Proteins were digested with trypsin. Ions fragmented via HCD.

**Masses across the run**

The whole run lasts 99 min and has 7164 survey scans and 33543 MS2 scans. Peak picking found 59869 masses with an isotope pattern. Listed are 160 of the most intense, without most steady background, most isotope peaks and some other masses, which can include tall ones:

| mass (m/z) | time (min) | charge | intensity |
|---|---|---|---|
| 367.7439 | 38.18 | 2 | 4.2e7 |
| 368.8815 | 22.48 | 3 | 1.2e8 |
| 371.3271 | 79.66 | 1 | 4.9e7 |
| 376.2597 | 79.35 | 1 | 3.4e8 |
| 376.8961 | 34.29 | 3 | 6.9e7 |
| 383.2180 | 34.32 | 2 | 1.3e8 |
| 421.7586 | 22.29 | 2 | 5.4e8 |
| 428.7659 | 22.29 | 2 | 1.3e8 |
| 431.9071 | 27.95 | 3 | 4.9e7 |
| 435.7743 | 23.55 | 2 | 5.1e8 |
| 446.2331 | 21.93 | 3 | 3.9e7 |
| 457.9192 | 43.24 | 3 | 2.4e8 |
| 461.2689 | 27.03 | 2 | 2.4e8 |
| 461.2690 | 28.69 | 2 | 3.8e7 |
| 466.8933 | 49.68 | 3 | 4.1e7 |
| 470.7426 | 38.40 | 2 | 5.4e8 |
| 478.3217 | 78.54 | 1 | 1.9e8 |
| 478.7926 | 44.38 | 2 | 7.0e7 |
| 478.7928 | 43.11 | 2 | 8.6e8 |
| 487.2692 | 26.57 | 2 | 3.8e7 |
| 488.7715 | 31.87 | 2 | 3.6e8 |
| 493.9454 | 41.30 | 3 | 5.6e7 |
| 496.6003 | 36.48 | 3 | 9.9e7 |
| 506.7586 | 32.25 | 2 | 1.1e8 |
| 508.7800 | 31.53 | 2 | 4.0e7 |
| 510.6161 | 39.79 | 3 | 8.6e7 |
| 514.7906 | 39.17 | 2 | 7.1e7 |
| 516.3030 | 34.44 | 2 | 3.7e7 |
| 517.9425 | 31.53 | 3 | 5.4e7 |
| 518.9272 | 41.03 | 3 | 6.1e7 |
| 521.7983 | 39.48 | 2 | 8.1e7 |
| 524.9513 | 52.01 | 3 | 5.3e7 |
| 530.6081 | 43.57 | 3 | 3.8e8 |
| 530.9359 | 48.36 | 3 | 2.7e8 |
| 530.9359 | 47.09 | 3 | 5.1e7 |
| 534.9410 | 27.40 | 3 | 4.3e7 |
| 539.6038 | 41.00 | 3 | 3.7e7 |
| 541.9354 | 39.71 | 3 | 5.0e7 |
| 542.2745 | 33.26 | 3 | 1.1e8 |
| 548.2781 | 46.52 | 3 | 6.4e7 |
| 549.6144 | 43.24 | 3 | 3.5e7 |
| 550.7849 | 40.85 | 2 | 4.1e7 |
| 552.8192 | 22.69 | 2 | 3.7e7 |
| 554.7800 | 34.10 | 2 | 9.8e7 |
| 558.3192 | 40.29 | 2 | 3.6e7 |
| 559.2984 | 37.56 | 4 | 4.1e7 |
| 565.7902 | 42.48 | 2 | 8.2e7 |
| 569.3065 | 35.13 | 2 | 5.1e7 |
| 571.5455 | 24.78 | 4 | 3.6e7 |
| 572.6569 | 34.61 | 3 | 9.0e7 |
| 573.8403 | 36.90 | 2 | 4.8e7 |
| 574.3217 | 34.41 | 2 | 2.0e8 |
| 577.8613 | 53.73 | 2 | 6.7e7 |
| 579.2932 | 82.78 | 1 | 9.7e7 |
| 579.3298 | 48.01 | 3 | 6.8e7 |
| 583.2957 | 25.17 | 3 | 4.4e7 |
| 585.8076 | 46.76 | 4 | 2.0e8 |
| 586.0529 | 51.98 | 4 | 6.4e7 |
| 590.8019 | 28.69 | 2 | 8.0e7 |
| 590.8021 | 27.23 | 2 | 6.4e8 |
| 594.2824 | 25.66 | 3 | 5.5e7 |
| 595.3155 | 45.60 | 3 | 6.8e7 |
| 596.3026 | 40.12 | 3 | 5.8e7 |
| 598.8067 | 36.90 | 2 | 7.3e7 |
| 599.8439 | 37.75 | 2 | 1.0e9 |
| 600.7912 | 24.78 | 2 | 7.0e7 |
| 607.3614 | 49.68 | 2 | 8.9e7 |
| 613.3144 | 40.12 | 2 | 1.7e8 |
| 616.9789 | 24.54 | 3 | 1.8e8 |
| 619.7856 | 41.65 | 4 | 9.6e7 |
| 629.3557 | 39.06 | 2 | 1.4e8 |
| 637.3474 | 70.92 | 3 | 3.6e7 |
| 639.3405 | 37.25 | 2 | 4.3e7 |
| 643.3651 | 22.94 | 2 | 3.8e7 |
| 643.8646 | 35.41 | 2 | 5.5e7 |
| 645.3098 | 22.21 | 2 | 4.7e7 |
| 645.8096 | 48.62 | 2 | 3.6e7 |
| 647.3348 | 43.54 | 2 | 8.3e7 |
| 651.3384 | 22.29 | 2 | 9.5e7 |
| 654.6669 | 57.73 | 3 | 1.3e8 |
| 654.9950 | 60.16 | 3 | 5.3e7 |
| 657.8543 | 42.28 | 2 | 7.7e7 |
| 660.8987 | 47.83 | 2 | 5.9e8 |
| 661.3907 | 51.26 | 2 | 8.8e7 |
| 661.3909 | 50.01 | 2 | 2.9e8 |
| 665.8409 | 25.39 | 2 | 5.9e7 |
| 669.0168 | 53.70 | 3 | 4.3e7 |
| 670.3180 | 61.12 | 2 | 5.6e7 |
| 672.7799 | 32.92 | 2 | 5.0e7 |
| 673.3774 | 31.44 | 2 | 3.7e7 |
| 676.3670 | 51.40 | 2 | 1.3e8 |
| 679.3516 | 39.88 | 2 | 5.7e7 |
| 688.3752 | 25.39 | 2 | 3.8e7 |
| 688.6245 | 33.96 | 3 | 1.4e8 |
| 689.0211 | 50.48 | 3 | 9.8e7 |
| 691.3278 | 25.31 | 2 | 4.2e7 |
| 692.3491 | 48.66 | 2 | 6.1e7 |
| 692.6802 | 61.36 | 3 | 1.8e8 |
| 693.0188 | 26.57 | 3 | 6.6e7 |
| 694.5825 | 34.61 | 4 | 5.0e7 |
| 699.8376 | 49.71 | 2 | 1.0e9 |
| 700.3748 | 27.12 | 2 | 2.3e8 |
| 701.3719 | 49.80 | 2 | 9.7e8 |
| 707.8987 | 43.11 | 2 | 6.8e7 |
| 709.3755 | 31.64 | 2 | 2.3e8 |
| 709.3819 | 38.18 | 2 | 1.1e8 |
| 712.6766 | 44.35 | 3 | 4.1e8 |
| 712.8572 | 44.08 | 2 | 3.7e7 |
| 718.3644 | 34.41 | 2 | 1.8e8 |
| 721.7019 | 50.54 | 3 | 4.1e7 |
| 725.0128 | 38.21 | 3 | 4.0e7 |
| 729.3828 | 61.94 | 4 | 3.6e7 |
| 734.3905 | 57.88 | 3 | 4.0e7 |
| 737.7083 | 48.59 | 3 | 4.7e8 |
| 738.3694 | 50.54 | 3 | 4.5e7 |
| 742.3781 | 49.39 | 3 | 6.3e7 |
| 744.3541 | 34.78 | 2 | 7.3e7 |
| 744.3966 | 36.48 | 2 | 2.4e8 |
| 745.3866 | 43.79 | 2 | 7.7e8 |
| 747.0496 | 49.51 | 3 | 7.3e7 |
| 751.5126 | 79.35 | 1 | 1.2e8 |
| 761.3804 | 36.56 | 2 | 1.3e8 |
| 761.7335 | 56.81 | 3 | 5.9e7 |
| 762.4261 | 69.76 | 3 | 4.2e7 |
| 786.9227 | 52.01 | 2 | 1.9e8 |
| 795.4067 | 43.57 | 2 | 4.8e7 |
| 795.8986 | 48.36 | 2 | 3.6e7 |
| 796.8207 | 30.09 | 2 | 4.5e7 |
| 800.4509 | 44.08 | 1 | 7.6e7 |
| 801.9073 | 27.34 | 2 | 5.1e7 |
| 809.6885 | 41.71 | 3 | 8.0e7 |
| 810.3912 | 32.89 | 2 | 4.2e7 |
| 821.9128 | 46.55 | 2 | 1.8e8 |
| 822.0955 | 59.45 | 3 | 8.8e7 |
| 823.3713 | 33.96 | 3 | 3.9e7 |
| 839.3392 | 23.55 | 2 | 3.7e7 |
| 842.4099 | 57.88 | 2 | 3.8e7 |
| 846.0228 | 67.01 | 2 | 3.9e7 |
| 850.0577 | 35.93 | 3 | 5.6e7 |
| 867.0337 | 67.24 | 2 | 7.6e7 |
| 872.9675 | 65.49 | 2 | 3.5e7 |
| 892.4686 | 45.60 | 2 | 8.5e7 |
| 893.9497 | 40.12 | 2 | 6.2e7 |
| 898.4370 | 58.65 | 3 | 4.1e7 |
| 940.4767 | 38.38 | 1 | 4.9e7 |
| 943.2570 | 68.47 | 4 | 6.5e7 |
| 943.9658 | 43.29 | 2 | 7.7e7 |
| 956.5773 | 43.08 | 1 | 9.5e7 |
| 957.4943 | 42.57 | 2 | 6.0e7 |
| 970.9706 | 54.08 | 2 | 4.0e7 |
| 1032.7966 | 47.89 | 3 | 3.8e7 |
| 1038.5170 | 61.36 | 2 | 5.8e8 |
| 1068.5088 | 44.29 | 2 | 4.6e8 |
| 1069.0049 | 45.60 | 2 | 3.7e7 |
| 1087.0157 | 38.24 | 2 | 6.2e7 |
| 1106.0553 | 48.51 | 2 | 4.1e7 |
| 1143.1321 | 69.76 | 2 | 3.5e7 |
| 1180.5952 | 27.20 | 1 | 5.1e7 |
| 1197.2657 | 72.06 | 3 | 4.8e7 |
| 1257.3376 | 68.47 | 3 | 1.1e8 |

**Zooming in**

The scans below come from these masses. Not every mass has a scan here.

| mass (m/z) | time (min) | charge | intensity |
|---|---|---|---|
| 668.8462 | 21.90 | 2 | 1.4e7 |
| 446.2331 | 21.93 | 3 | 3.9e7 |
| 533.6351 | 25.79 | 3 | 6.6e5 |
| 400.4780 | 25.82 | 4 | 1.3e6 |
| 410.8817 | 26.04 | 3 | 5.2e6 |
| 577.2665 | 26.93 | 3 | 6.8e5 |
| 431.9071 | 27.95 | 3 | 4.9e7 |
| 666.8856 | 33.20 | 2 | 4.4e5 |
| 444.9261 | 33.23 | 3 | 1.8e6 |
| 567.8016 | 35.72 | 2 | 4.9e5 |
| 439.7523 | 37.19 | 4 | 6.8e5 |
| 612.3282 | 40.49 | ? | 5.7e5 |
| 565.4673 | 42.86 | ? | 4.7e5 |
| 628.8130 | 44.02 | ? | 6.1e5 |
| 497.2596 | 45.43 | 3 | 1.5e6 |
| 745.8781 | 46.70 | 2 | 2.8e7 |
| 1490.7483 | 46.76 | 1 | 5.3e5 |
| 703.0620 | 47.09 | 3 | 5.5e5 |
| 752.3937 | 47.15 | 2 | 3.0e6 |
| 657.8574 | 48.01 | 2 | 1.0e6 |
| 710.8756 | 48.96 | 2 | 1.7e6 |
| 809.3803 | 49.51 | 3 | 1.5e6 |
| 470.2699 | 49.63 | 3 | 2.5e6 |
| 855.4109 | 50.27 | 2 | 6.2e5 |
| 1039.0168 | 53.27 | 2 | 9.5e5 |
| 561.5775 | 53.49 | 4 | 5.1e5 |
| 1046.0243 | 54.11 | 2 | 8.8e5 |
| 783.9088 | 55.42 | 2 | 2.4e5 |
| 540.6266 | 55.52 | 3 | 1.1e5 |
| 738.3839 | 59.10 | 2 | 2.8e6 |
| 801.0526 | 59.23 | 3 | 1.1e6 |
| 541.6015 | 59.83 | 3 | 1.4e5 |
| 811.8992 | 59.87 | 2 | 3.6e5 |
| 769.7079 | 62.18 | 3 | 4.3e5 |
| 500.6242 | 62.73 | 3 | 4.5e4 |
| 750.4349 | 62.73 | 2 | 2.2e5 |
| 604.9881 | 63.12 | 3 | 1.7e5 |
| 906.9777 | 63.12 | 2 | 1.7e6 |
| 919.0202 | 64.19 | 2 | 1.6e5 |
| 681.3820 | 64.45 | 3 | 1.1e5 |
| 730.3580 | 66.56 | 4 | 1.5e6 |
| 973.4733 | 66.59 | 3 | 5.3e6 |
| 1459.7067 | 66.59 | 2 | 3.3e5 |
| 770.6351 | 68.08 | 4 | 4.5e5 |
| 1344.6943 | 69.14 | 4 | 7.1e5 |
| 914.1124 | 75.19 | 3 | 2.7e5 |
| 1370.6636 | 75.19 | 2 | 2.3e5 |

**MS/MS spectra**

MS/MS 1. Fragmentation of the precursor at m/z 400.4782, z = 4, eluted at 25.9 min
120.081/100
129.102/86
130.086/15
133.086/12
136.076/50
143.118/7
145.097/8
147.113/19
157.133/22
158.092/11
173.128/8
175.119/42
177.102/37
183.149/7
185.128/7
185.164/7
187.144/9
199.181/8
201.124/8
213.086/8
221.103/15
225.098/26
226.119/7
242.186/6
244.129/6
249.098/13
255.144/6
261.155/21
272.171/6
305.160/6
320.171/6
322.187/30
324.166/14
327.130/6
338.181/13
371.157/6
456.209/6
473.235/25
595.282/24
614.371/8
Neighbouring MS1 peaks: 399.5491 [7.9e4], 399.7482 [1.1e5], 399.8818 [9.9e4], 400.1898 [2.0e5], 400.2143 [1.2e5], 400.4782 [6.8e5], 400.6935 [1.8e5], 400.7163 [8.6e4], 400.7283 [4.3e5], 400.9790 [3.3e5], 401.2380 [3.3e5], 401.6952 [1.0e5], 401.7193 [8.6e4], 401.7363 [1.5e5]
Peptide call: LSHVYTAILKPDNK [highly likely]
Matched peaks: 129.102 [y1-H2O]; 130.086 [y1-NH3]; 136.076 [imm Y]; 147.113 [y1]; 173.128 [a2]; 201.124 [b2]; 244.129 [y2-NH3]; 261.155 [y2]; 320.171 [b3-H2O]; 324.166 [int SHV]; 327.130 [int PDN]; 338.181 [b3]; 456.209 [y4-NH3]; 473.235 [y4]

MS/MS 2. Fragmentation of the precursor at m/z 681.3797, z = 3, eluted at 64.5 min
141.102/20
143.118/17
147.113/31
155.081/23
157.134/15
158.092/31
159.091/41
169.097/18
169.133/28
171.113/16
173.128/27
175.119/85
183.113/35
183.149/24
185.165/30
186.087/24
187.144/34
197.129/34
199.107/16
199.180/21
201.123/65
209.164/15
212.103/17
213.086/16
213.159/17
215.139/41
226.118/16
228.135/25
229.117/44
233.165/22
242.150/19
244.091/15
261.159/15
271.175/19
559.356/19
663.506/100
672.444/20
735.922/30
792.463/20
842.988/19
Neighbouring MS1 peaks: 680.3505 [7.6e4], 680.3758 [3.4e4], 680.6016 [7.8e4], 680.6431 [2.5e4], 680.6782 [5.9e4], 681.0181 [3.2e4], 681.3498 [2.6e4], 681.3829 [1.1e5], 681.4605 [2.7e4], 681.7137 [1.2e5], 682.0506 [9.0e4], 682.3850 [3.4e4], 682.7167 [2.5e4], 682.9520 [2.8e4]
Peptide call: LDETLTANRNEILALLSR [highly likely]
Matched peaks: 158.092 [y1-NH3]; 175.119 [y1]; 201.123 [a2]; 229.117 [b2]; 271.175 [y5-H2O^2+]; 559.356 [y5]; 672.444 [y6]; 735.922 [y13^2+]; 792.463 [y14^2+]; 842.988 [y15^2+]

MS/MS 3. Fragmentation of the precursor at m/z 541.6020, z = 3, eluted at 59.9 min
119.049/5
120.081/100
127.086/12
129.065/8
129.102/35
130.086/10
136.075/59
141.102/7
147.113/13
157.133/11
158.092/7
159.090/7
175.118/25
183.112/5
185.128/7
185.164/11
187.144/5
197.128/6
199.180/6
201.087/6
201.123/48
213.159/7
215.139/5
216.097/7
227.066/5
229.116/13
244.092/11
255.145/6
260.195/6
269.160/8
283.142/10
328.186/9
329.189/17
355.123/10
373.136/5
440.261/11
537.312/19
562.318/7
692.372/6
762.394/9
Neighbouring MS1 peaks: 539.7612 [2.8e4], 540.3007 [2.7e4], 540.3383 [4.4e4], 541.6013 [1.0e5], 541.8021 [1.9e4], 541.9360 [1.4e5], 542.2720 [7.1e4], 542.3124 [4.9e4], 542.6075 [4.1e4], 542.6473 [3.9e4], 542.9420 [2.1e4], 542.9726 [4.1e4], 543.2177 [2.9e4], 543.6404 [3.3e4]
Peptide call: DIEDQFLAESSQLK [highly likely]
Matched peaks: 120.081 [imm F]; 129.102 [y1-H2O]; 130.086 [y1-NH3]; 147.113 [y1]; 201.123 [a2]; 229.116 [b2]; 260.195 [y2]; 355.123 [int EDQ-H2O]; 373.136 [int EDQ]; 562.318 [y5]; 762.394 [y7]

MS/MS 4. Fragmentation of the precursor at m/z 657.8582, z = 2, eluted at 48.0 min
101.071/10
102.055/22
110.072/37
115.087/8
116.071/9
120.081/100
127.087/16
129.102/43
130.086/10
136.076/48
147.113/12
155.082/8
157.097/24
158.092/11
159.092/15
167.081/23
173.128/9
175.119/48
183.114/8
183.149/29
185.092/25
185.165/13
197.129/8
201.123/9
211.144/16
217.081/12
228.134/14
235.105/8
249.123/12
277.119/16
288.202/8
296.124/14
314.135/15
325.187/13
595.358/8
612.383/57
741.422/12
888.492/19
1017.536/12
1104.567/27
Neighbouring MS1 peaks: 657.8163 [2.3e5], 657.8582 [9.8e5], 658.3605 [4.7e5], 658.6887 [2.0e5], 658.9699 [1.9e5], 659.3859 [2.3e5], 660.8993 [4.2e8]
Peptide call: LPSEFEPINLR [almost certain]
Matched peaks: 102.055 [imm E]; 120.081 [imm F]; 157.097 [int PS-CO]; 158.092 [y1-NH3]; 167.081 [int PS-H2O]; 175.119 [y1]; 183.149 [a2]; 185.092 [int PS]; 211.144 [b2]; 217.081 [int SE]; 228.134 [int IN]; 249.123 [int EF-CO]; 277.119 [int EF]; 288.202 [y2]; 296.124 [int PSE-H2O]; 314.135 [int PSE]; 325.187 [int PIN]; 595.358 [y5-NH3]; 612.383 [y5]; 741.422 [y6]; 888.492 [y7]; 1017.536 [y8]; 1104.567 [y9]

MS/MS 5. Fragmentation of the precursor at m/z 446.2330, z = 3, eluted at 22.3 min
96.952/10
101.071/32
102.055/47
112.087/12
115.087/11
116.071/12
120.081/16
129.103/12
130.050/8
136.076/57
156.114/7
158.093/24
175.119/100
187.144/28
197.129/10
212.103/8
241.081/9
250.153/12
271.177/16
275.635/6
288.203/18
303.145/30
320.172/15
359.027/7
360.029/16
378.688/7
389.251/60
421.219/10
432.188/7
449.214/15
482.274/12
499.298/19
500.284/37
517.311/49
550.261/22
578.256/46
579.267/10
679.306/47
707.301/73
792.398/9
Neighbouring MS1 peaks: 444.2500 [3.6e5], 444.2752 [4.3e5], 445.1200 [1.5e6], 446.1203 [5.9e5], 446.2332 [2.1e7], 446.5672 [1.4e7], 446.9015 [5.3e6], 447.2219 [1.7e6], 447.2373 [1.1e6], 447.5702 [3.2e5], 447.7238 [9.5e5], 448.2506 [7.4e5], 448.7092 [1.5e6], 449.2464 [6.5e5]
Peptide call: YREEELQTLR [almost certain]
Matched peaks: 101.071 [imm Q]; 102.055 [imm E]; 112.087 [imm R-NH3]; 136.076 [imm Y]; 158.093 [y1-NH3]; 175.119 [y1]; 250.153 [y4-H2O^2+]; 271.177 [y2-NH3]; 288.203 [y2]; 303.145 [b2-NH3]; 320.172 [b2]; 389.251 [y3]; 421.219 [a3]; 432.188 [b3-NH3]; 449.214 [b3]; 499.298 [y4-H2O]; 500.284 [y4-NH3]; 517.311 [y4]; 550.261 [a4]; 578.256 [b4]; 679.306 [a5]; 707.301 [b5]

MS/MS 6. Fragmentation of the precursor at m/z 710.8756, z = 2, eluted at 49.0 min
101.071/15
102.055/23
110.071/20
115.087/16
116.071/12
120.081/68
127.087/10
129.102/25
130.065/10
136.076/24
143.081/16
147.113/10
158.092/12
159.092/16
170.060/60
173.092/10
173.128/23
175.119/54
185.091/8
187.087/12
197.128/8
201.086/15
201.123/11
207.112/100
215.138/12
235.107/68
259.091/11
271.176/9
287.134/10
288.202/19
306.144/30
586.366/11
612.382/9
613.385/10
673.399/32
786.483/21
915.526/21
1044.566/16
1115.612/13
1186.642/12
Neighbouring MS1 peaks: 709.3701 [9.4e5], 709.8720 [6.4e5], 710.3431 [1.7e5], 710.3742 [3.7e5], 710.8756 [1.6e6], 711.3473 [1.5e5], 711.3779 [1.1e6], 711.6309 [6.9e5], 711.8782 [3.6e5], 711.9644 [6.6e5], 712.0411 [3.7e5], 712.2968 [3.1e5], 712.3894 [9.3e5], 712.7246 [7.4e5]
Peptide call: SFAAEEISAQVLR [almost certain]
Matched peaks: 101.071 [imm Q]; 102.055 [imm E]; 115.087 [int AA-CO]; 120.081 [imm F]; 143.081 [int AA]; 158.092 [y1-NH3]; 173.092 [int AE-CO]; 173.128 [int IS-CO]; 175.119 [y1]; 201.086 [int AE]; 201.123 [int IS]; 207.112 [a2]; 235.107 [b2]; 259.091 [int EE]; 271.176 [y2-NH3]; 287.134 [int SAQ]; 288.202 [y2]; 306.144 [b3]; 586.366 [y5]; 673.399 [y6]; 786.483 [y7]; 915.526 [y8]; 1044.566 [y9]; 1115.612 [y10]; 1186.642 [y11]

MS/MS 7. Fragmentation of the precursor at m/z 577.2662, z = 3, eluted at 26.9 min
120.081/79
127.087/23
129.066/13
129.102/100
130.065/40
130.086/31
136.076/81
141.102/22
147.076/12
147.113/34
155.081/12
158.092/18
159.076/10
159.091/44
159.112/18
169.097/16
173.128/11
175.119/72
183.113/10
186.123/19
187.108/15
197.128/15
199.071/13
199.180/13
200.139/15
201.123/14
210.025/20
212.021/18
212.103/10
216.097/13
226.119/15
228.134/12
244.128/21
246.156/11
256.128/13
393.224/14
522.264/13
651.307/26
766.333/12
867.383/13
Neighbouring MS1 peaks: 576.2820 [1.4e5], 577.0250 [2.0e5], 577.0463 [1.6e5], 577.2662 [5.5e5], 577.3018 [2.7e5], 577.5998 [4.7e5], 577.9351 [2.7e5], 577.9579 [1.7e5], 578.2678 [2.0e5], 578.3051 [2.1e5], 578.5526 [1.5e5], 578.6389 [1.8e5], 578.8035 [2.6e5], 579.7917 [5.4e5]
Peptide call: (cam)-VSKSAWM(ox)TDEEFAR [less likely] / VSK(cam)SAWM(ox)TDEEFAR [less likely]
These differ only in where the modification sits.
Matched peaks (first sequence): 120.081 [imm F]; 129.102 [a1]; 158.092 [y1-NH3]; 159.076 [int SA]; 159.091 [imm W]; 175.119 [y1]; 226.119 [b2-H2O]; 244.128 [b2]; 246.156 [y2]; 393.224 [y3]; 522.264 [y4]; 651.307 [y5]; 766.333 [y6]; 867.383 [y7]

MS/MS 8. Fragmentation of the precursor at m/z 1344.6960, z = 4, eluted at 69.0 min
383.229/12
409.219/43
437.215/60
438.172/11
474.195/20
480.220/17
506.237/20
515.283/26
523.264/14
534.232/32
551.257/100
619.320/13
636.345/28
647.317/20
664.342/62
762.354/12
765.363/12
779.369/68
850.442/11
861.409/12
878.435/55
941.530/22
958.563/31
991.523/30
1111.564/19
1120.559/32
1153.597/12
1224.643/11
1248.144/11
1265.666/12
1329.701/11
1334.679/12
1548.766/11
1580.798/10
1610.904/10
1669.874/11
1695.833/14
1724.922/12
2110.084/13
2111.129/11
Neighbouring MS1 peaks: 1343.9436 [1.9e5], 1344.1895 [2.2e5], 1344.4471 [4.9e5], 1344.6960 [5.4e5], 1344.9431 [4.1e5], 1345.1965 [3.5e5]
Peptide call: none found

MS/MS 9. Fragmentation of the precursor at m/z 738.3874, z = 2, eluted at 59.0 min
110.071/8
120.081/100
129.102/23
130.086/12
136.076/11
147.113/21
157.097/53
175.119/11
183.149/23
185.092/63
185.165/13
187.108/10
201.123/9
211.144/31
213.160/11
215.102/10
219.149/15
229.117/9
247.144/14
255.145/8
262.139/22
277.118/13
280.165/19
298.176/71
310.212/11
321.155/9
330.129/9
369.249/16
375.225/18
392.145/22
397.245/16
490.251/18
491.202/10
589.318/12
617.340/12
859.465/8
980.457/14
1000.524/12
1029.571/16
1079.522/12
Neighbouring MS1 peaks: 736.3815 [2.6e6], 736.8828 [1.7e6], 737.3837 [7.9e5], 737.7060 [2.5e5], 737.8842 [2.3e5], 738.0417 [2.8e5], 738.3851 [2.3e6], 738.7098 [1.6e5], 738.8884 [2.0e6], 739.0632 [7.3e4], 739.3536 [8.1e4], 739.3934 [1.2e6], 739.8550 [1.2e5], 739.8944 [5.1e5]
Peptide call: SPLVVFEDVDLDK [highly likely]
Matched peaks: 120.081 [imm F]; 129.102 [y1-H2O]; 130.086 [y1-NH3]; 147.113 [y1]; 157.097 [a2]; 183.149 [int PL-CO]; 185.092 [b2]; 185.165 [int LV-CO]; 187.108 [int DV-CO]; 201.123 [int DL-CO]; 211.144 [int PL]; 213.160 [int LV]; 215.102 [int DV]; 219.149 [int VF-CO]; 229.117 [int DL]; 247.144 [int VF]; 262.139 [y2]; 277.118 [int FE]; 280.165 [b3-H2O]; 298.176 [b3]; 310.212 [int PLV]; 330.129 [int DVD]; 369.249 [a4]; 375.225 [y3]; 392.145 [int FED]; 397.245 [b4]; 490.251 [y4]; 589.318 [y5]; 980.457 [y8]; 1079.522 [y9]

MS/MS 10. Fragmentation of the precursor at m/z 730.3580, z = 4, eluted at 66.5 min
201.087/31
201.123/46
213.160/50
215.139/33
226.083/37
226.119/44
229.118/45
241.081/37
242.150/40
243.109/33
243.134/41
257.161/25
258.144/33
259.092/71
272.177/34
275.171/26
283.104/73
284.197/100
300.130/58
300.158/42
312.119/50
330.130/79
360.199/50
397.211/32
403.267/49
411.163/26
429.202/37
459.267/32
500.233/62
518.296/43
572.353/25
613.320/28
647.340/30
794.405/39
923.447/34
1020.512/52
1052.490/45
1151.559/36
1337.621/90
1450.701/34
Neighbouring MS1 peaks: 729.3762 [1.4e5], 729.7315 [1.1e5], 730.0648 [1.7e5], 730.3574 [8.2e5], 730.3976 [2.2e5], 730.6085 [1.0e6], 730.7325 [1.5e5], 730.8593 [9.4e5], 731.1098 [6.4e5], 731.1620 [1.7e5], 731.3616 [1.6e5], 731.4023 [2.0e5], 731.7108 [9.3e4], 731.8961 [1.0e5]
Peptide call: AVEEAIQWLEGNQLGEVEEFEDKQK [almost certain]
Matched peaks: 257.161 [y2-H2O]; 258.144 [y2-NH3]; 275.171 [y2]; 300.130 [int GNQ]; 300.158 [b3]; 312.119 [int EEA-H2O]; 330.130 [int EEA]; 403.267 [y3]; 429.202 [b4]; 500.233 [b5]; 518.296 [y4]; 613.320 [b6]; 647.340 [y5]; 794.405 [y6]; 923.447 [y7]; 1052.490 [y8]; 1151.559 [y9]; 1337.621 [y11]; 1450.701 [y12]

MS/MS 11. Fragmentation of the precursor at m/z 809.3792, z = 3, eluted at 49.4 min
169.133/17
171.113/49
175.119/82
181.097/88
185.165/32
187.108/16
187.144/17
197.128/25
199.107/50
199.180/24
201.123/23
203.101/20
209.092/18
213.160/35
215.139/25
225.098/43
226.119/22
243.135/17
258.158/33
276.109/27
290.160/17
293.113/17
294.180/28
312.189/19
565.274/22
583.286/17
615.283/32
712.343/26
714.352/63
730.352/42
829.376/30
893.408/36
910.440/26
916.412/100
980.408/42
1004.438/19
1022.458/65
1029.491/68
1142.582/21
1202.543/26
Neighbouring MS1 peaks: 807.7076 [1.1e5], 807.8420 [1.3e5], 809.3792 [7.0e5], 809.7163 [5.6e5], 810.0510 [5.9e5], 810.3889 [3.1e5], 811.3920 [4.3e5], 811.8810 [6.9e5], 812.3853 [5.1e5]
Peptide call: HSLGSTFYEPTIISDVNNEM(ox)R [highly likely]
Matched peaks: 175.119 [y1]; 225.098 [b2]; 258.158 [y2-CH4SO]; 294.180 [int PTI-H2O]; 312.189 [int PTI]; 565.274 [b6-H2O]; 583.286 [b6]; 615.283 [y5-CH4SO]; 712.343 [b7-H2O]; 714.352 [y6-CH4SO]; 730.352 [b7]; 829.376 [y7-CH4SO]; 893.408 [b8]; 916.412 [y8-CH4SO]; 980.408 [y8]; 1004.438 [b9-H2O]; 1022.458 [b9]; 1029.491 [y9-CH4SO]; 1142.582 [y10-CH4SO]; 1202.543 [b11-H2O]

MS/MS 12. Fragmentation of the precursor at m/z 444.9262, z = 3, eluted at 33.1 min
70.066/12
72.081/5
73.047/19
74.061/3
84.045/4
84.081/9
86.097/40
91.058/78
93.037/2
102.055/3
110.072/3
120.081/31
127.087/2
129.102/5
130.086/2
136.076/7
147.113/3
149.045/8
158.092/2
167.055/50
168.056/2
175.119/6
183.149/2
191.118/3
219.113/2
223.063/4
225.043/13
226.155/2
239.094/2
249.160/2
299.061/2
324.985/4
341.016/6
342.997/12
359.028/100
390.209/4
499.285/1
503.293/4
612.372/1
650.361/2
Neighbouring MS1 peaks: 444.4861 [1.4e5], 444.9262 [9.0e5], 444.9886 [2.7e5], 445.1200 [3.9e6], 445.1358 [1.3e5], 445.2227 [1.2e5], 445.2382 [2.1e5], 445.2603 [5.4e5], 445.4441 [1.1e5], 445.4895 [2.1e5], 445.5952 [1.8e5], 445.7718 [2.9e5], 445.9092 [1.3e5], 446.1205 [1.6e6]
Peptide call: KPTATLAFLNTR [almost certain]
Matched peaks: 70.066 [imm P]; 74.061 [imm T]; 84.081 [imm K-NH3]; 86.097 [imm L/I]; 120.081 [imm F]; 158.092 [y1-NH3]; 175.119 [y1]; 226.155 [b2]; 390.209 [y3]; 499.285 [b5]; 503.293 [y4]; 612.372 [b6]; 650.361 [y5]

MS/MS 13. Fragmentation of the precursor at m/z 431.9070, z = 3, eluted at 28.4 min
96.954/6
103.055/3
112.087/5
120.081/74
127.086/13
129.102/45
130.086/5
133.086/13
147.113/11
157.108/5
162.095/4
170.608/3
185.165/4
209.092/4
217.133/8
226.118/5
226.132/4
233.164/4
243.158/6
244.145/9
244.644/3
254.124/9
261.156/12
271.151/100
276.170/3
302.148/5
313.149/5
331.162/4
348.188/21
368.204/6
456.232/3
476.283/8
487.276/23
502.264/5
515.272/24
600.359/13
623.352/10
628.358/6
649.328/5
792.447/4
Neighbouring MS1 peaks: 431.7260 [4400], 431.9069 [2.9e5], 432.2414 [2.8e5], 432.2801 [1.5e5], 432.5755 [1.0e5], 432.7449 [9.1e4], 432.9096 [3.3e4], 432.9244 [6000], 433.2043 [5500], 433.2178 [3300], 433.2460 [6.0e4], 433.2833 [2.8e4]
Peptide call: RNPFLFK(carb)SNK [more likely than not]
Matched peaks: 112.087 [imm R-NH3]; 120.081 [imm F]; 129.102 [y1-H2O]; 130.086 [y1-NH3]; 147.113 [y1]; 243.158 [a2]; 254.124 [b2-NH3]; 261.156 [y2]; 271.151 [b2]; 331.162 [y3-NH3]; 348.188 [y3]; 368.204 [b3]; 487.276 [a4]; 502.264 [y4-NH3]; 515.272 [b4]; 600.359 [a5]; 628.358 [b5]; 649.328 [y5-NH3]

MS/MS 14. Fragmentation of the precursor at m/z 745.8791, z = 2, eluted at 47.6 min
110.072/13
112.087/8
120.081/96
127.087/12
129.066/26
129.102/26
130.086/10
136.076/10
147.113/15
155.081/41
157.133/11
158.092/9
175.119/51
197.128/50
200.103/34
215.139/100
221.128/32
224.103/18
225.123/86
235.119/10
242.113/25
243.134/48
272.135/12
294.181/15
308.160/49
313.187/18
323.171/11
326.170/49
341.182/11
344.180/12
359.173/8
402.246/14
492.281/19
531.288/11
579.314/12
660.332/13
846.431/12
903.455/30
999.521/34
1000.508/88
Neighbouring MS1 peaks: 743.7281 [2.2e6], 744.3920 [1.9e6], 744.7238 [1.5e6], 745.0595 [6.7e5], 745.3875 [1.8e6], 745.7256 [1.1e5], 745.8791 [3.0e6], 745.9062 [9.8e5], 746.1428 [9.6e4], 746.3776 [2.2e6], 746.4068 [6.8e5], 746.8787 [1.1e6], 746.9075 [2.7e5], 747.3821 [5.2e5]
Peptide call: ELTFPGSVQ(deam)EINR [almost certain]
Matched peaks: 112.087 [imm R-NH3]; 120.081 [imm F]; 127.087 [int PG-CO]; 155.081 [int PG]; 158.092 [y1-NH3]; 175.119 [y1]; 215.139 [a2]; 224.103 [int PGS-H2O]; 225.123 [b2-H2O]; 242.113 [int PGS]; 243.134 [b2]; 272.135 [y2-NH3]; 326.170 [b3-H2O]; 341.182 [int PGSV]; 344.180 [b3]; 402.246 [y3]; 531.288 [y4]; 660.332 [y5]; 846.431 [y7]; 903.455 [y8]; 1000.508 [y9]

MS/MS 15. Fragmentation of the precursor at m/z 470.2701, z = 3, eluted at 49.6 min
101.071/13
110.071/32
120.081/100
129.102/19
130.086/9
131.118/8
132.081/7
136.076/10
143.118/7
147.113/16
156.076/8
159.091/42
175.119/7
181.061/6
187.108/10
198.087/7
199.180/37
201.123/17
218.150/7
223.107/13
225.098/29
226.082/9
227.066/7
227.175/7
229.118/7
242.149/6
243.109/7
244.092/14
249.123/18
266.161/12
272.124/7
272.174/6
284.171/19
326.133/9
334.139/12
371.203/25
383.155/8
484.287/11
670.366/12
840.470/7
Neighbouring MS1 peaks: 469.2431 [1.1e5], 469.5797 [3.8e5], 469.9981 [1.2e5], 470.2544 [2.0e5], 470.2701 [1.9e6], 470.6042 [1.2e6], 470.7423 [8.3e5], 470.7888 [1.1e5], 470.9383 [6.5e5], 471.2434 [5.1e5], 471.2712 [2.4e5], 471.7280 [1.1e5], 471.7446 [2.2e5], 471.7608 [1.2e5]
Peptide call: LLQDVGLWISHK [almost certain]
Matched peaks: 101.071 [imm Q]; 110.071 [imm H]; 129.102 [y1-H2O]; 130.086 [y1-NH3]; 147.113 [y1]; 159.091 [imm W]; 199.180 [a2]; 227.175 [b2]; 266.161 [y2-H2O]; 272.124 [int DVG]; 284.171 [y2]; 371.203 [y3]; 484.287 [y4]; 670.366 [y5]; 840.470 [y7]

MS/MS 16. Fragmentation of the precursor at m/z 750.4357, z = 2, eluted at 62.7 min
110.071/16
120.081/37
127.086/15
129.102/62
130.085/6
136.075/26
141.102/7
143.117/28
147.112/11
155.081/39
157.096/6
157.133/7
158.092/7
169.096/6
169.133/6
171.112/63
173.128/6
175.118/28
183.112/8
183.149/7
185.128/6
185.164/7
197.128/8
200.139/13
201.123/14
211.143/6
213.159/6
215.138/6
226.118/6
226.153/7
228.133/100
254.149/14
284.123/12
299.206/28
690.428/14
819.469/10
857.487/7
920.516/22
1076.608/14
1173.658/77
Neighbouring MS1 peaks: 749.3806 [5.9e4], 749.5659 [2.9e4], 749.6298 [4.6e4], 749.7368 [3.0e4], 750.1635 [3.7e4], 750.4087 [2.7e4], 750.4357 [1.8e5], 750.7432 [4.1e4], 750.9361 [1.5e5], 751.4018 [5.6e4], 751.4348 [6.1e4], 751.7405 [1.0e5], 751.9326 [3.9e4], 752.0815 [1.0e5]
Peptide call: VAGVPGVTEALFLAR [almost certain]
Matched peaks: 120.081 [imm F]; 127.086 [int PG-CO]; 129.102 [int GV-CO]; 143.117 [a2]; 155.081 [int PG]; 157.096 [int GV]; 157.133 [int AL-CO]; 158.092 [y1-NH3]; 169.133 [int VP-CO]; 171.112 [b2]; 173.128 [int VT-CO]; 175.118 [y1]; 183.112 [int VT-H2O]; 185.128 [int AL]; 197.128 [int VP]; 200.139 [a3]; 201.123 [int VT]; 228.133 [b3]; 254.149 [int GVP]; 690.428 [y6]; 819.469 [y7]; 920.516 [y8]; 1076.608 [y10]; 1173.658 [y11]

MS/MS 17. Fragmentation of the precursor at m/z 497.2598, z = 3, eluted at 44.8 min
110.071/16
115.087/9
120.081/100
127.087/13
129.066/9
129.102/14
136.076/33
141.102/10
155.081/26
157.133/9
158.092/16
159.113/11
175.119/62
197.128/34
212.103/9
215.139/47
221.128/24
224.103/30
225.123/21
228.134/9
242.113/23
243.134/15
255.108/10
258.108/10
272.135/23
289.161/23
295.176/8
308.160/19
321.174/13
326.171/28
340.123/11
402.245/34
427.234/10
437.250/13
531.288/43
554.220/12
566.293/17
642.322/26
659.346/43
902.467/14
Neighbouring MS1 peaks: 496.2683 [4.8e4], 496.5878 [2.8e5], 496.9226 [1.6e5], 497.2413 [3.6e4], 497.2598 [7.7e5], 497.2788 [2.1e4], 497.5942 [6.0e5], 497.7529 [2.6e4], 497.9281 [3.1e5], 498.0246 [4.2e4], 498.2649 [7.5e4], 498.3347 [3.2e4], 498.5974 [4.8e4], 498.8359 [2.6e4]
Compared with scan 14, this peptide measures about 0.99 Da lighter. Shared peaks include that scan's b2, y1, y3 and y4. Moved by the same mass: that scan's y5 to 659.346, y8 to 902.467.
Peptide call: ELTFPGSVQEINR [almost certain]
Matched peaks: 120.081 [imm F]; 127.087 [int PG-CO]; 155.081 [int PG]; 158.092 [y1-NH3]; 175.119 [y1]; 215.139 [a2]; 224.103 [int PGS-H2O]; 225.123 [b2-H2O]; 228.134 [int VQ]; 242.113 [int PGS]; 243.134 [b2]; 258.108 [int QE]; 272.135 [y2-NH3]; 289.161 [y2]; 321.174 [y5-H2O^2+]; 326.171 [b3-H2O]; 402.245 [y3]; 531.288 [y4]; 642.322 [y5-NH3]; 659.346 [y5]; 902.467 [y8]

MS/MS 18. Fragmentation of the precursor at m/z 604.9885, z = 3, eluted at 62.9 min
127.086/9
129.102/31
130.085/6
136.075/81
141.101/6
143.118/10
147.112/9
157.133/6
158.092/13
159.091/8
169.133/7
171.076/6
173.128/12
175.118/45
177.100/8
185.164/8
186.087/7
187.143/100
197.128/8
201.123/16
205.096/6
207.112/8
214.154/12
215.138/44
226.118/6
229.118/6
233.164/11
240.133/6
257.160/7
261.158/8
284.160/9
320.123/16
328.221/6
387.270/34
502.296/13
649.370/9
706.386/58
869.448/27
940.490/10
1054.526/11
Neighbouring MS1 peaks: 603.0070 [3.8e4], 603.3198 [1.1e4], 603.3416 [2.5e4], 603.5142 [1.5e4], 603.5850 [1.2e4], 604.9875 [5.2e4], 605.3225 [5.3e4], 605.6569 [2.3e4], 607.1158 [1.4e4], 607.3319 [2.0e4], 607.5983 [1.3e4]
Peptide call: TLTSLSGVNAYGFDLVR [almost certain]
Matched peaks: 136.075 [imm Y]; 158.092 [y1-NH3]; 173.128 [int SL-CO]; 175.118 [y1]; 177.100 [int GF-CO]; 186.087 [int NA]; 187.143 [a2]; 197.128 [b2-H2O]; 201.123 [int SL]; 205.096 [int GF]; 215.138 [b2]; 229.118 [int DL]; 257.160 [y2-NH3]; 320.123 [int GFD]; 387.270 [y3]; 502.296 [y4]; 649.370 [y5]; 706.386 [y6]; 869.448 [y7]; 940.490 [y8]; 1054.526 [y9]

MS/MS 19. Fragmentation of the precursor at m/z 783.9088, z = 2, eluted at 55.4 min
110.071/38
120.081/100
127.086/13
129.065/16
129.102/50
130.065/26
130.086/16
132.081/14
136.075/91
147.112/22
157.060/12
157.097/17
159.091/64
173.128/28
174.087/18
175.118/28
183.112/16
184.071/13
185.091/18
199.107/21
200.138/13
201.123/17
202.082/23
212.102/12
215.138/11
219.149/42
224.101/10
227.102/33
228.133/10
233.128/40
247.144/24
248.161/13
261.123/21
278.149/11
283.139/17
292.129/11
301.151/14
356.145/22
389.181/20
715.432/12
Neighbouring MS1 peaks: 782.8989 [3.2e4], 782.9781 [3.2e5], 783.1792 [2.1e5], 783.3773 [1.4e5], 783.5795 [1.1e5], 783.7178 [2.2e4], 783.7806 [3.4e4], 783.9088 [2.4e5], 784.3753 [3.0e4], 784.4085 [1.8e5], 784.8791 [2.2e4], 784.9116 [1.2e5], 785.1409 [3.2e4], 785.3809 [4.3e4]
Peptide call: VFSPEEVSAM(ox)ILTK [about even]
Matched peaks: 120.081 [imm F]; 129.102 [y1-H2O]; 130.086 [y1-NH3]; 147.112 [y1]; 219.149 [a2]; 247.144 [b2]; 248.161 [y2]; 356.145 [int PEE]; 715.432 [y7-CH4SO]

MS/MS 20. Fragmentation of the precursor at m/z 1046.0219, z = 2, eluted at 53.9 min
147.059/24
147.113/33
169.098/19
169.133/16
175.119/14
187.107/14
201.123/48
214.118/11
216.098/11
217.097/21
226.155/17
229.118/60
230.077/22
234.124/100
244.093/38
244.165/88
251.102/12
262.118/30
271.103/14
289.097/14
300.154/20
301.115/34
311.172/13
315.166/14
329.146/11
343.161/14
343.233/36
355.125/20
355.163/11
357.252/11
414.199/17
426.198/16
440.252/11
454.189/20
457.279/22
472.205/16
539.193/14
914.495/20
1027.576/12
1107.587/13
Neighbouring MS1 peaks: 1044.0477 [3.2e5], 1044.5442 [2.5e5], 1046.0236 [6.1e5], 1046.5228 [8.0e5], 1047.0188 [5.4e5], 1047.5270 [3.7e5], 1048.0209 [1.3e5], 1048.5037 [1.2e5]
Peptide call: VEAGDVNDAIIVGGC(pam)SYIPK [less likely] / NFLTGSDDNVISQIENPVK at M+1 [less likely]
More than one sequence is compatible with the scan.
Matched peaks (first sequence): 147.113 [y1]; 201.123 [a2]; 214.118 [int VGG]; 226.155 [y2-H2O]; 229.118 [b2]; 244.093 [int AGD]; 244.165 [y2]; 289.097 [int GGC(pam)]; 300.154 [b3]; 301.115 [int NDA]; 329.146 [int DVN]; 343.161 [int AGDV]; 357.252 [y3]; 414.199 [int NDAI]; 454.189 [b5-H2O]; 472.205 [b5]; 1107.587 [y10]

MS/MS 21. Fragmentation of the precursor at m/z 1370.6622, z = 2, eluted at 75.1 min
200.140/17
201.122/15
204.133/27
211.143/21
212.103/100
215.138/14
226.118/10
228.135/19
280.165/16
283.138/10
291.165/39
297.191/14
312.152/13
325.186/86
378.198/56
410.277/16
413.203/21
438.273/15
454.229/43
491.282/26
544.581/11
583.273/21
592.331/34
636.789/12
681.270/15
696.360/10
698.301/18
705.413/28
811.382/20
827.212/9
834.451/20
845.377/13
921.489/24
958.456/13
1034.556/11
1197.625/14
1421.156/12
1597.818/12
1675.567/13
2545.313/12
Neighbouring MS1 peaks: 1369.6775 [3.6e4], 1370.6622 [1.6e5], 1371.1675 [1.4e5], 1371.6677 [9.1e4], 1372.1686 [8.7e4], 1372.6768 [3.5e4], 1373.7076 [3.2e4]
Peptide call: IPNLEEDFGQEAAEYLSELTLSSGK [almost certain]
Matched peaks: 200.140 [int NL-CO]; 201.122 [int LS]; 204.133 [y2]; 211.143 [b2]; 212.103 [int PN]; 215.138 [int LT]; 228.135 [int NL]; 291.165 [y3]; 297.191 [a3]; 325.186 [b3]; 378.198 [y4]; 410.277 [a4]; 438.273 [b4]; 454.229 [int PNLE]; 491.282 [y5]; 583.273 [int PNLEE]; 592.331 [y6]; 696.360 [b6]; 698.301 [int PNLEED]; 705.413 [y7]; 811.382 [b7]; 834.451 [y8]; 921.489 [y9]; 958.456 [b8]; 1034.556 [y10]; 1197.625 [y11]; 1597.818 [y15]

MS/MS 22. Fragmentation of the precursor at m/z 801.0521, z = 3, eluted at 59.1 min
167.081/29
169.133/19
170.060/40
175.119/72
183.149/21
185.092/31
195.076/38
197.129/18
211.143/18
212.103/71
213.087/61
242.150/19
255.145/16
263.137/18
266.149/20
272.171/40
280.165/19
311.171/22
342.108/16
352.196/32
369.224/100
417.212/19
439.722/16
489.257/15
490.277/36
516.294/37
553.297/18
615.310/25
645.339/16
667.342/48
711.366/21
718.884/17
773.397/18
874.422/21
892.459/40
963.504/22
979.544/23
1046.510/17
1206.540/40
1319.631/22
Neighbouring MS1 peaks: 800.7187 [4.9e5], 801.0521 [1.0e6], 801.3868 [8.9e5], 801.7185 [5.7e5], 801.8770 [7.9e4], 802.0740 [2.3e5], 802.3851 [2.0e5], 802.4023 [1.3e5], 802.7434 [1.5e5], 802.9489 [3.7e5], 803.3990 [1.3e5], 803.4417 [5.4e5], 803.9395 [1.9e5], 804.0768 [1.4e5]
Peptide call: WGDSGNPSYGALTDYQFLRPR at M+1 [highly likely]
Matched peaks: 175.119 [y1]; 242.150 [int GAL]; 255.145 [y2-NH3]; 272.171 [y2]; 490.277 [y7^2+]; 718.884 [y12^2+]; 892.459 [y15^2+]; 979.544 [y7]

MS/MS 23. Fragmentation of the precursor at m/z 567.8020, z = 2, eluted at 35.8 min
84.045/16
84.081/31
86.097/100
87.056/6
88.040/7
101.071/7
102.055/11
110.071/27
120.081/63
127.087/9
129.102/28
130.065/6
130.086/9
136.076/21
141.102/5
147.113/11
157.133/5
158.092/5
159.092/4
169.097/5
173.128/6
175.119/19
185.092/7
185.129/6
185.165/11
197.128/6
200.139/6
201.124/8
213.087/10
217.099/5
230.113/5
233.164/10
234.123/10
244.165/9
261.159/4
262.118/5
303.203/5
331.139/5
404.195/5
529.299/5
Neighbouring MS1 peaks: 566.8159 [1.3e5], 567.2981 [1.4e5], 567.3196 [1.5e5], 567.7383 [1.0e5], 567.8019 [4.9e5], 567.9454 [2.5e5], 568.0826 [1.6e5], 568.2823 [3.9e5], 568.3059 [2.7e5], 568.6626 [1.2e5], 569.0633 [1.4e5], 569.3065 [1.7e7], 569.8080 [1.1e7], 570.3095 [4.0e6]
Peptide call: NFSVIAVC(cam)PK [highly likely]
Matched peaks: 84.081 [imm K-NH3]; 86.097 [imm L/I]; 87.056 [a1]; 120.081 [imm F]; 129.102 [y1-H2O]; 130.086 [y1-NH3]; 147.113 [y1]; 157.133 [int IA-CO]; 185.129 [int IA]; 234.123 [a2]; 244.165 [y2]; 262.118 [b2]; 331.139 [b3-H2O]; 404.195 [y3]

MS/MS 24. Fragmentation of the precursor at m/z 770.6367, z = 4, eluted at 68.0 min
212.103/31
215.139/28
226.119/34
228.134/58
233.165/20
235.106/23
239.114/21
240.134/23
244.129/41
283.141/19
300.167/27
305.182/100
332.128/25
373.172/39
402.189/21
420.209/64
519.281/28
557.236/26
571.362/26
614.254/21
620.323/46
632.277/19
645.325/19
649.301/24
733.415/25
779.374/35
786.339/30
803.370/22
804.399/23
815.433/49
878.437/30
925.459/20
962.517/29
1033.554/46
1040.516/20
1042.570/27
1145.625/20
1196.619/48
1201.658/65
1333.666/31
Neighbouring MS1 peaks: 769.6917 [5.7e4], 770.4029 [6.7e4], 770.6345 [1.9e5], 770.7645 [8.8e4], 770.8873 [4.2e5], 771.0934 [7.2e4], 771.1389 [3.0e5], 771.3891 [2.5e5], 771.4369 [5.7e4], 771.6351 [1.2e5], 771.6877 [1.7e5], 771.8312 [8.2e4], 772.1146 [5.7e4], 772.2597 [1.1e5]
Peptide call: no confident match

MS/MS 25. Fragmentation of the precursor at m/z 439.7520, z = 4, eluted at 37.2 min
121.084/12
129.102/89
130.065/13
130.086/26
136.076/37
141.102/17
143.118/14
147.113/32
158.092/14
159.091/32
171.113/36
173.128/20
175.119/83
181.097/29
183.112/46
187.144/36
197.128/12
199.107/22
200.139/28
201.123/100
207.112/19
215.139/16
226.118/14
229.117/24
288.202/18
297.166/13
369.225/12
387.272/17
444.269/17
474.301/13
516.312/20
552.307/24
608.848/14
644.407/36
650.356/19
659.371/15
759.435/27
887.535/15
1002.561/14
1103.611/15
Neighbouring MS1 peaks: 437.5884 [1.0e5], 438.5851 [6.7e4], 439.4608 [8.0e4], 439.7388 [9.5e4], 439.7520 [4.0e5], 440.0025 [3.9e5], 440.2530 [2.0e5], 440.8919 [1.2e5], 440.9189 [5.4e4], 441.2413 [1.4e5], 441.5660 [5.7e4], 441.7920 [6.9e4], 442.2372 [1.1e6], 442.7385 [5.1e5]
Peptide call: IDLPTLTDKDKEVIR [almost certain]
Matched peaks: 158.092 [y1-NH3]; 171.113 [int PT-CO]; 175.119 [y1]; 181.097 [int PT-H2O]; 187.144 [int TL-CO]; 197.128 [int TL-H2O]; 199.107 [int PT]; 201.123 [a2]; 215.139 [int TL]; 229.117 [b2]; 288.202 [y2]; 387.272 [y3]; 444.269 [y7^2+]; 516.312 [y4]; 552.307 [y9^2+]; 608.848 [y10^2+]; 644.407 [y5]; 650.356 [y11-H2O^2+]; 659.371 [y11^2+]; 759.435 [y6]; 887.535 [y7]; 1002.561 [y8]; 1103.611 [y9]

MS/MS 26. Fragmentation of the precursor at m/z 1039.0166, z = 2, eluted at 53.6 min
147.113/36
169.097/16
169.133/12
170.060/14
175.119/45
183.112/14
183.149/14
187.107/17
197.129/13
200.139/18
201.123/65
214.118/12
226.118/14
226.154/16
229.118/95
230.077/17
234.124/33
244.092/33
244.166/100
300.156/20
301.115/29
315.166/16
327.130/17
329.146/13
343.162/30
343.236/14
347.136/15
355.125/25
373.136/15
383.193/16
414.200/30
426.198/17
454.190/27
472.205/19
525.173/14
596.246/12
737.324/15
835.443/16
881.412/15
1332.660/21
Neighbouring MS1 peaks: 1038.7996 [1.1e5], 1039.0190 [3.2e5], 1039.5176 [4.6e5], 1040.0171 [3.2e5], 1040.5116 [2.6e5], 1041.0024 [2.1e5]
Peptide call: VEAGDVNDAIIVGGC(cam)SYIPK [highly likely]
Matched peaks: 147.113 [y1]; 201.123 [a2]; 214.118 [int VGG]; 226.154 [y2-H2O]; 229.118 [b2]; 244.092 [int AGD]; 244.166 [y2]; 300.156 [b3]; 301.115 [int NDA]; 329.146 [int DVN]; 343.162 [int AGDV]; 373.136 [int EAGD]; 414.200 [int NDAI]; 454.190 [b5-H2O]; 472.205 [b5]; 881.412 [y8]

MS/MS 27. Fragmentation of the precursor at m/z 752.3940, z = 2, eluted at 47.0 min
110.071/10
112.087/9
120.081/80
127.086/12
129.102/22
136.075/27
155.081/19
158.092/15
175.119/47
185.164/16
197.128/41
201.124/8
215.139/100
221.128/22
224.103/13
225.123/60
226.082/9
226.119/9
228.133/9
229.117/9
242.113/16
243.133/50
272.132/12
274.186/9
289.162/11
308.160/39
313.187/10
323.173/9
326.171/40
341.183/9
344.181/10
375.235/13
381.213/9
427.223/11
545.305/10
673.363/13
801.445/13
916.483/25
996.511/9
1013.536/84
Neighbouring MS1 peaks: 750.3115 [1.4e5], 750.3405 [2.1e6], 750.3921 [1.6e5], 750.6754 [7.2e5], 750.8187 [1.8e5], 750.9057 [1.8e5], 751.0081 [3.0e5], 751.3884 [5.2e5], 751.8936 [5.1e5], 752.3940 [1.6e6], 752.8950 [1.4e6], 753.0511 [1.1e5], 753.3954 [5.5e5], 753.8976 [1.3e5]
Relative to scan 17, the neutral mass is about 14.02 Da heavier. The peaks in common include that scan's b2, y1 and y2. Shifted by that mass: scan 17's y4 to 545.305, y5 to 673.363, y8 to 916.483.
Peptide call: ELTFPGSVQE(me)INR [highly likely]
Matched peaks: 112.087 [imm R-NH3]; 120.081 [imm F]; 127.086 [int PG-CO]; 155.081 [int PG]; 158.092 [y1-NH3]; 175.119 [y1]; 215.139 [a2]; 224.103 [int PGS-H2O]; 225.123 [b2-H2O]; 228.133 [int VQ]; 242.113 [int PGS]; 243.133 [b2]; 272.132 [y2-NH3]; 289.162 [y2]; 326.171 [b3-H2O]; 341.183 [int PGSV]; 344.181 [b3]; 545.305 [y4]; 673.363 [y5]; 916.483 [y8]; 996.511 [y9-NH3]; 1013.536 [y9]

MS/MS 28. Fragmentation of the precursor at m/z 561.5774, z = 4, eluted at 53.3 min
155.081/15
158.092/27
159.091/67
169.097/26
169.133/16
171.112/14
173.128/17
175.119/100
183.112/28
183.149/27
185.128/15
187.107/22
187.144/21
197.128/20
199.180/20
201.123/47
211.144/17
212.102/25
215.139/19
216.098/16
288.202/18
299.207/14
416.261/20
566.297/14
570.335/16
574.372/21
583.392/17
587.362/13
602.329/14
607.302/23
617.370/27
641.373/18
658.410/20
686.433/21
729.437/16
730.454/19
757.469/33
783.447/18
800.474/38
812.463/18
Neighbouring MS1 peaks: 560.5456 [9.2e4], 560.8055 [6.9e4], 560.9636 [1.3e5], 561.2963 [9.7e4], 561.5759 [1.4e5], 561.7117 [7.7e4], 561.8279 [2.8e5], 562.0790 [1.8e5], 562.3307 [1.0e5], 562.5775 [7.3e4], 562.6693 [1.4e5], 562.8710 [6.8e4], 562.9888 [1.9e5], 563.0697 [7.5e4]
Peptide call: KYSEVKPALTNLVAAAK(carb)QIR [about even]
Matched peaks: 158.092 [y1-NH3]; 175.119 [y1]; 288.202 [y2]; 416.261 [y3]; 570.335 [y4-NH3]; 587.362 [y4]; 607.302 [b5]; 641.373 [y5-NH3]; 729.437 [y6]; 783.447 [y7-NH3]; 800.474 [y7]

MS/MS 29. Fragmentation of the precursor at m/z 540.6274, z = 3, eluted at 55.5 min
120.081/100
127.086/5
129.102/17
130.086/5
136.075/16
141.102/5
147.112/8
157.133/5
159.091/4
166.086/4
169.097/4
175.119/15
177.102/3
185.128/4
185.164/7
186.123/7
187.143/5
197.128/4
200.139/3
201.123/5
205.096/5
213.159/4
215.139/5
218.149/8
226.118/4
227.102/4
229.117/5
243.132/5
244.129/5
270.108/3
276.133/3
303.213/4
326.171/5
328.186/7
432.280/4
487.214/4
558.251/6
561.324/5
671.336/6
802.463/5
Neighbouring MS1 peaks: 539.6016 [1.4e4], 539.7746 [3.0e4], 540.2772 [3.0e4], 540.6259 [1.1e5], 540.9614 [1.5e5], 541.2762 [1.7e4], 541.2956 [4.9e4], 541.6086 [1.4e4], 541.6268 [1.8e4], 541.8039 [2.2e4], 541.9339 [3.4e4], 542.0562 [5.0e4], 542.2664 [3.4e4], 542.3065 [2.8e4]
Peptide call: KDQDAIFGAIETIAK [almost certain]
Matched peaks: 120.081 [imm F]; 129.102 [y1-H2O]; 130.086 [y1-NH3]; 147.112 [y1]; 157.133 [int AI-CO]; 177.102 [int FG-CO]; 185.128 [int AI]; 187.143 [int TI-CO]; 197.128 [int TI-H2O]; 200.139 [y2-H2O]; 201.123 [y2-NH3]; 205.096 [int FG]; 215.139 [int TI]; 218.149 [y2]; 226.118 [b2-H2O]; 227.102 [b2-NH3]; 243.132 [int IE]; 244.129 [b2]; 276.133 [int FGA]; 432.280 [y4]; 487.214 [b4]; 558.251 [b5]; 561.324 [y5]; 671.336 [b6]; 802.463 [y8]

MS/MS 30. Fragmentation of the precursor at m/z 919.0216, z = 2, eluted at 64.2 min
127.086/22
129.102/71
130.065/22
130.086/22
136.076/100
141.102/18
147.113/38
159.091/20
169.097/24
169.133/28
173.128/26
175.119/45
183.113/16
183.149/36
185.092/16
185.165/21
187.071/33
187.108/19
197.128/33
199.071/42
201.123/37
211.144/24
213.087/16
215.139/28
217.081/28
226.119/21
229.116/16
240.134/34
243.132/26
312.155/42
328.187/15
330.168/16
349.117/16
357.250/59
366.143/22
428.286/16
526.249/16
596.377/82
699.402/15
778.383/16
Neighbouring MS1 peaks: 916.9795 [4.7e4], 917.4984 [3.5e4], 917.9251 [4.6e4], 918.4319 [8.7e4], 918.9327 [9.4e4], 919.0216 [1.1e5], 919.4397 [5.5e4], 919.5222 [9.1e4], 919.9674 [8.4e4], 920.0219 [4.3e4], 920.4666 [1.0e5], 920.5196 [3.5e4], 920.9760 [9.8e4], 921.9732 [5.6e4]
Peptide call: ESIVDVEGVISIPAAPIK [highly likely]
Matched peaks: 129.102 [y1-H2O]; 130.086 [y1-NH3]; 147.113 [y1]; 199.071 [b2-H2O]; 217.081 [b2]; 240.134 [int PAA]; 312.155 [b3-H2O]; 328.187 [int IVD]; 330.168 [b3]; 357.250 [y3]; 428.286 [y4]; 526.249 [b5-H2O]; 596.377 [y6]

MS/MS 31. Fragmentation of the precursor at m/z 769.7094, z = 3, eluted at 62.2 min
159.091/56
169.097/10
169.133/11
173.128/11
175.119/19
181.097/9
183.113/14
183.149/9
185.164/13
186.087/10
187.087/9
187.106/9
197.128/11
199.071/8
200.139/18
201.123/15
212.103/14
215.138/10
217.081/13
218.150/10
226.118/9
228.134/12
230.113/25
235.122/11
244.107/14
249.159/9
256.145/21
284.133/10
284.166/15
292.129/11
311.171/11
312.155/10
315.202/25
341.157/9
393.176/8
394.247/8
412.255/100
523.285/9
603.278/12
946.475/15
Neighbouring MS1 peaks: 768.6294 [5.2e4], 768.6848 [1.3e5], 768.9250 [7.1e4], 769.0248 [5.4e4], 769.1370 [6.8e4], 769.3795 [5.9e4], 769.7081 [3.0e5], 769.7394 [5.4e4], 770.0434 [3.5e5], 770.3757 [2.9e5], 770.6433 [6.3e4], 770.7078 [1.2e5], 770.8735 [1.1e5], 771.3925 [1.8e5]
Peptide call: QVTQYISEEPWGWYQPPAK [highly likely]
Matched peaks: 159.091 [imm W]; 169.097 [int PA]; 199.071 [int SE-H2O]; 200.139 [a2]; 201.123 [y2-NH3]; 212.103 [int TQ-H2O]; 217.081 [int SE]; 218.150 [y2]; 226.118 [int QP]; 228.134 [b2]; 230.113 [int TQ]; 244.107 [int WG]; 292.129 [int QY]; 311.171 [b3-H2O]; 312.155 [b3-NH3]; 315.202 [y3]; 393.176 [int TQY]; 394.247 [y4-H2O]; 412.255 [y4]; 523.285 [y5-NH3]; 603.278 [b5-NH3]; 946.475 [y8]

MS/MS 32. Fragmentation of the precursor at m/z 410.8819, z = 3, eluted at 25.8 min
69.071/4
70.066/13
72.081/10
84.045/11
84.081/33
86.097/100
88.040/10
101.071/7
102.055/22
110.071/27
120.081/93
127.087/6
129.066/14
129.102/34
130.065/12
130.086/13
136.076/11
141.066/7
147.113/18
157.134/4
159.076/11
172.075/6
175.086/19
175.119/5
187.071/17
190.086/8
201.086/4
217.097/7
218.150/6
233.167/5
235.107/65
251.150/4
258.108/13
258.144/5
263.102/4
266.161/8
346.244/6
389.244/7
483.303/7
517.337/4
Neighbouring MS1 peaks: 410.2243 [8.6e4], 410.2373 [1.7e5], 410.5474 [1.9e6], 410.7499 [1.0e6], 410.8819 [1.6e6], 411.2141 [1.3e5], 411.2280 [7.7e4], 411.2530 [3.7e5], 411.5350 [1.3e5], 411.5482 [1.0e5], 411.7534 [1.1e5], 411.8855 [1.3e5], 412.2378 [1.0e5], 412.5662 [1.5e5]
Peptide call: DVYC(cam)PIHKAK [highly likely]
Matched peaks: 70.066 [imm P]; 72.081 [imm V]; 84.081 [imm K-NH3]; 86.097 [imm L/I]; 88.040 [a1]; 110.071 [imm H]; 129.102 [y1-H2O]; 130.086 [y1-NH3]; 136.076 [imm Y]; 147.113 [y1]; 218.150 [y2]; 346.244 [y3]; 483.303 [y4]

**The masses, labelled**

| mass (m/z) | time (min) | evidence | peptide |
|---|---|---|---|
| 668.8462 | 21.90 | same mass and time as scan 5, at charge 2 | YREEELQTLR |
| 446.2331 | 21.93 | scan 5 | YREEELQTLR |
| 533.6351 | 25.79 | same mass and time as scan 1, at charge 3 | LSHVYTAILKPDNK |
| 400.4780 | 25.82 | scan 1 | LSHVYTAILKPDNK |
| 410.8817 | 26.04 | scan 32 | DVYC(cam)PIHKAK |
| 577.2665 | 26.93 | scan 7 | (cam)-VSKSAWM(ox)TDEEFAR (only a guess) |
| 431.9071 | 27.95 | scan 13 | RNPFLFK(carb)SNK (uncertain) |
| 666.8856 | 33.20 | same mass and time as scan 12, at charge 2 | KPTATLAFLNTR |
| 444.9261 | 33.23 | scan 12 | KPTATLAFLNTR |
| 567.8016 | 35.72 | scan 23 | NFSVIAVC(cam)PK |
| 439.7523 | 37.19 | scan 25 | IDLPTLTDKDKEVIR |
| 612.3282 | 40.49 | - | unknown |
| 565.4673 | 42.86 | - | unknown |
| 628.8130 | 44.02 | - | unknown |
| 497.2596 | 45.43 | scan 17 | ELTFPGSVQEINR |
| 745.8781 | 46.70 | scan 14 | ELTFPGSVQ(deam)EINR |
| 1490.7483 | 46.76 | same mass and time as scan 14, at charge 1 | ELTFPGSVQ(deam)EINR |
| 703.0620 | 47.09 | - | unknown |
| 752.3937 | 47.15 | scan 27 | ELTFPGSVQE(me)INR |
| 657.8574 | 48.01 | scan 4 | LPSEFEPINLR |
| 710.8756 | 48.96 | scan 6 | SFAAEEISAQVLR |
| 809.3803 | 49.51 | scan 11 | HSLGSTFYEPTIISDVNNEM(ox)R |
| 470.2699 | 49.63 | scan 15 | LLQDVGLWISHK |
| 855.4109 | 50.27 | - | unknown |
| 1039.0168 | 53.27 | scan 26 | VEAGDVNDAIIVGGC(cam)SYIPK |
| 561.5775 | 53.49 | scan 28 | KYSEVKPALTNLVAAAK(carb)QIR (only a guess) |
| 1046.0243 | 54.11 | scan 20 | VEAGDVNDAIIVGGC(pam)SYIPK (only a guess) |
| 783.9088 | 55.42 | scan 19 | VFSPEEVSAM(ox)ILTK (uncertain) |
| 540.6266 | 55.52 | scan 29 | KDQDAIFGAIETIAK |
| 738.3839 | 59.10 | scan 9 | SPLVVFEDVDLDK |
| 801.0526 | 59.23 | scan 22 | WGDSGNPSYGALTDYQFLRPR at M+1 |
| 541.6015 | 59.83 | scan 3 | DIEDQFLAESSQLK |
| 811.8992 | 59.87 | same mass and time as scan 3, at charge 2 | DIEDQFLAESSQLK |
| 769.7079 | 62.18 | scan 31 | QVTQYISEEPWGWYQPPAK |
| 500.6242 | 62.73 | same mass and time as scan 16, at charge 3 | VAGVPGVTEALFLAR |
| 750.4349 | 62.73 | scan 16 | VAGVPGVTEALFLAR |
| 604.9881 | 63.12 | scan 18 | TLTSLSGVNAYGFDLVR |
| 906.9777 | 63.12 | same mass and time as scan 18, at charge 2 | TLTSLSGVNAYGFDLVR |
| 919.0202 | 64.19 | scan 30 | ESIVDVEGVISIPAAPIK |
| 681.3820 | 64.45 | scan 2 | LDETLTANRNEILALLSR |
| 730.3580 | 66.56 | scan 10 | AVEEAIQWLEGNQLGEVEEFEDKQK |
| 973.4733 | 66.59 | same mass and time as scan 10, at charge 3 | AVEEAIQWLEGNQLGEVEEFEDKQK |
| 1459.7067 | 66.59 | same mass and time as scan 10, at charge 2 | AVEEAIQWLEGNQLGEVEEFEDKQK |
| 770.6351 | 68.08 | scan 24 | unknown |
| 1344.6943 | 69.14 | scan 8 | unknown |
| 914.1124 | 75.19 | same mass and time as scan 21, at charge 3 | IPNLEEDFGQEAAEYLSELTLSSGK |
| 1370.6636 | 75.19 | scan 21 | IPNLEEDFGQEAAEYLSELTLSSGK |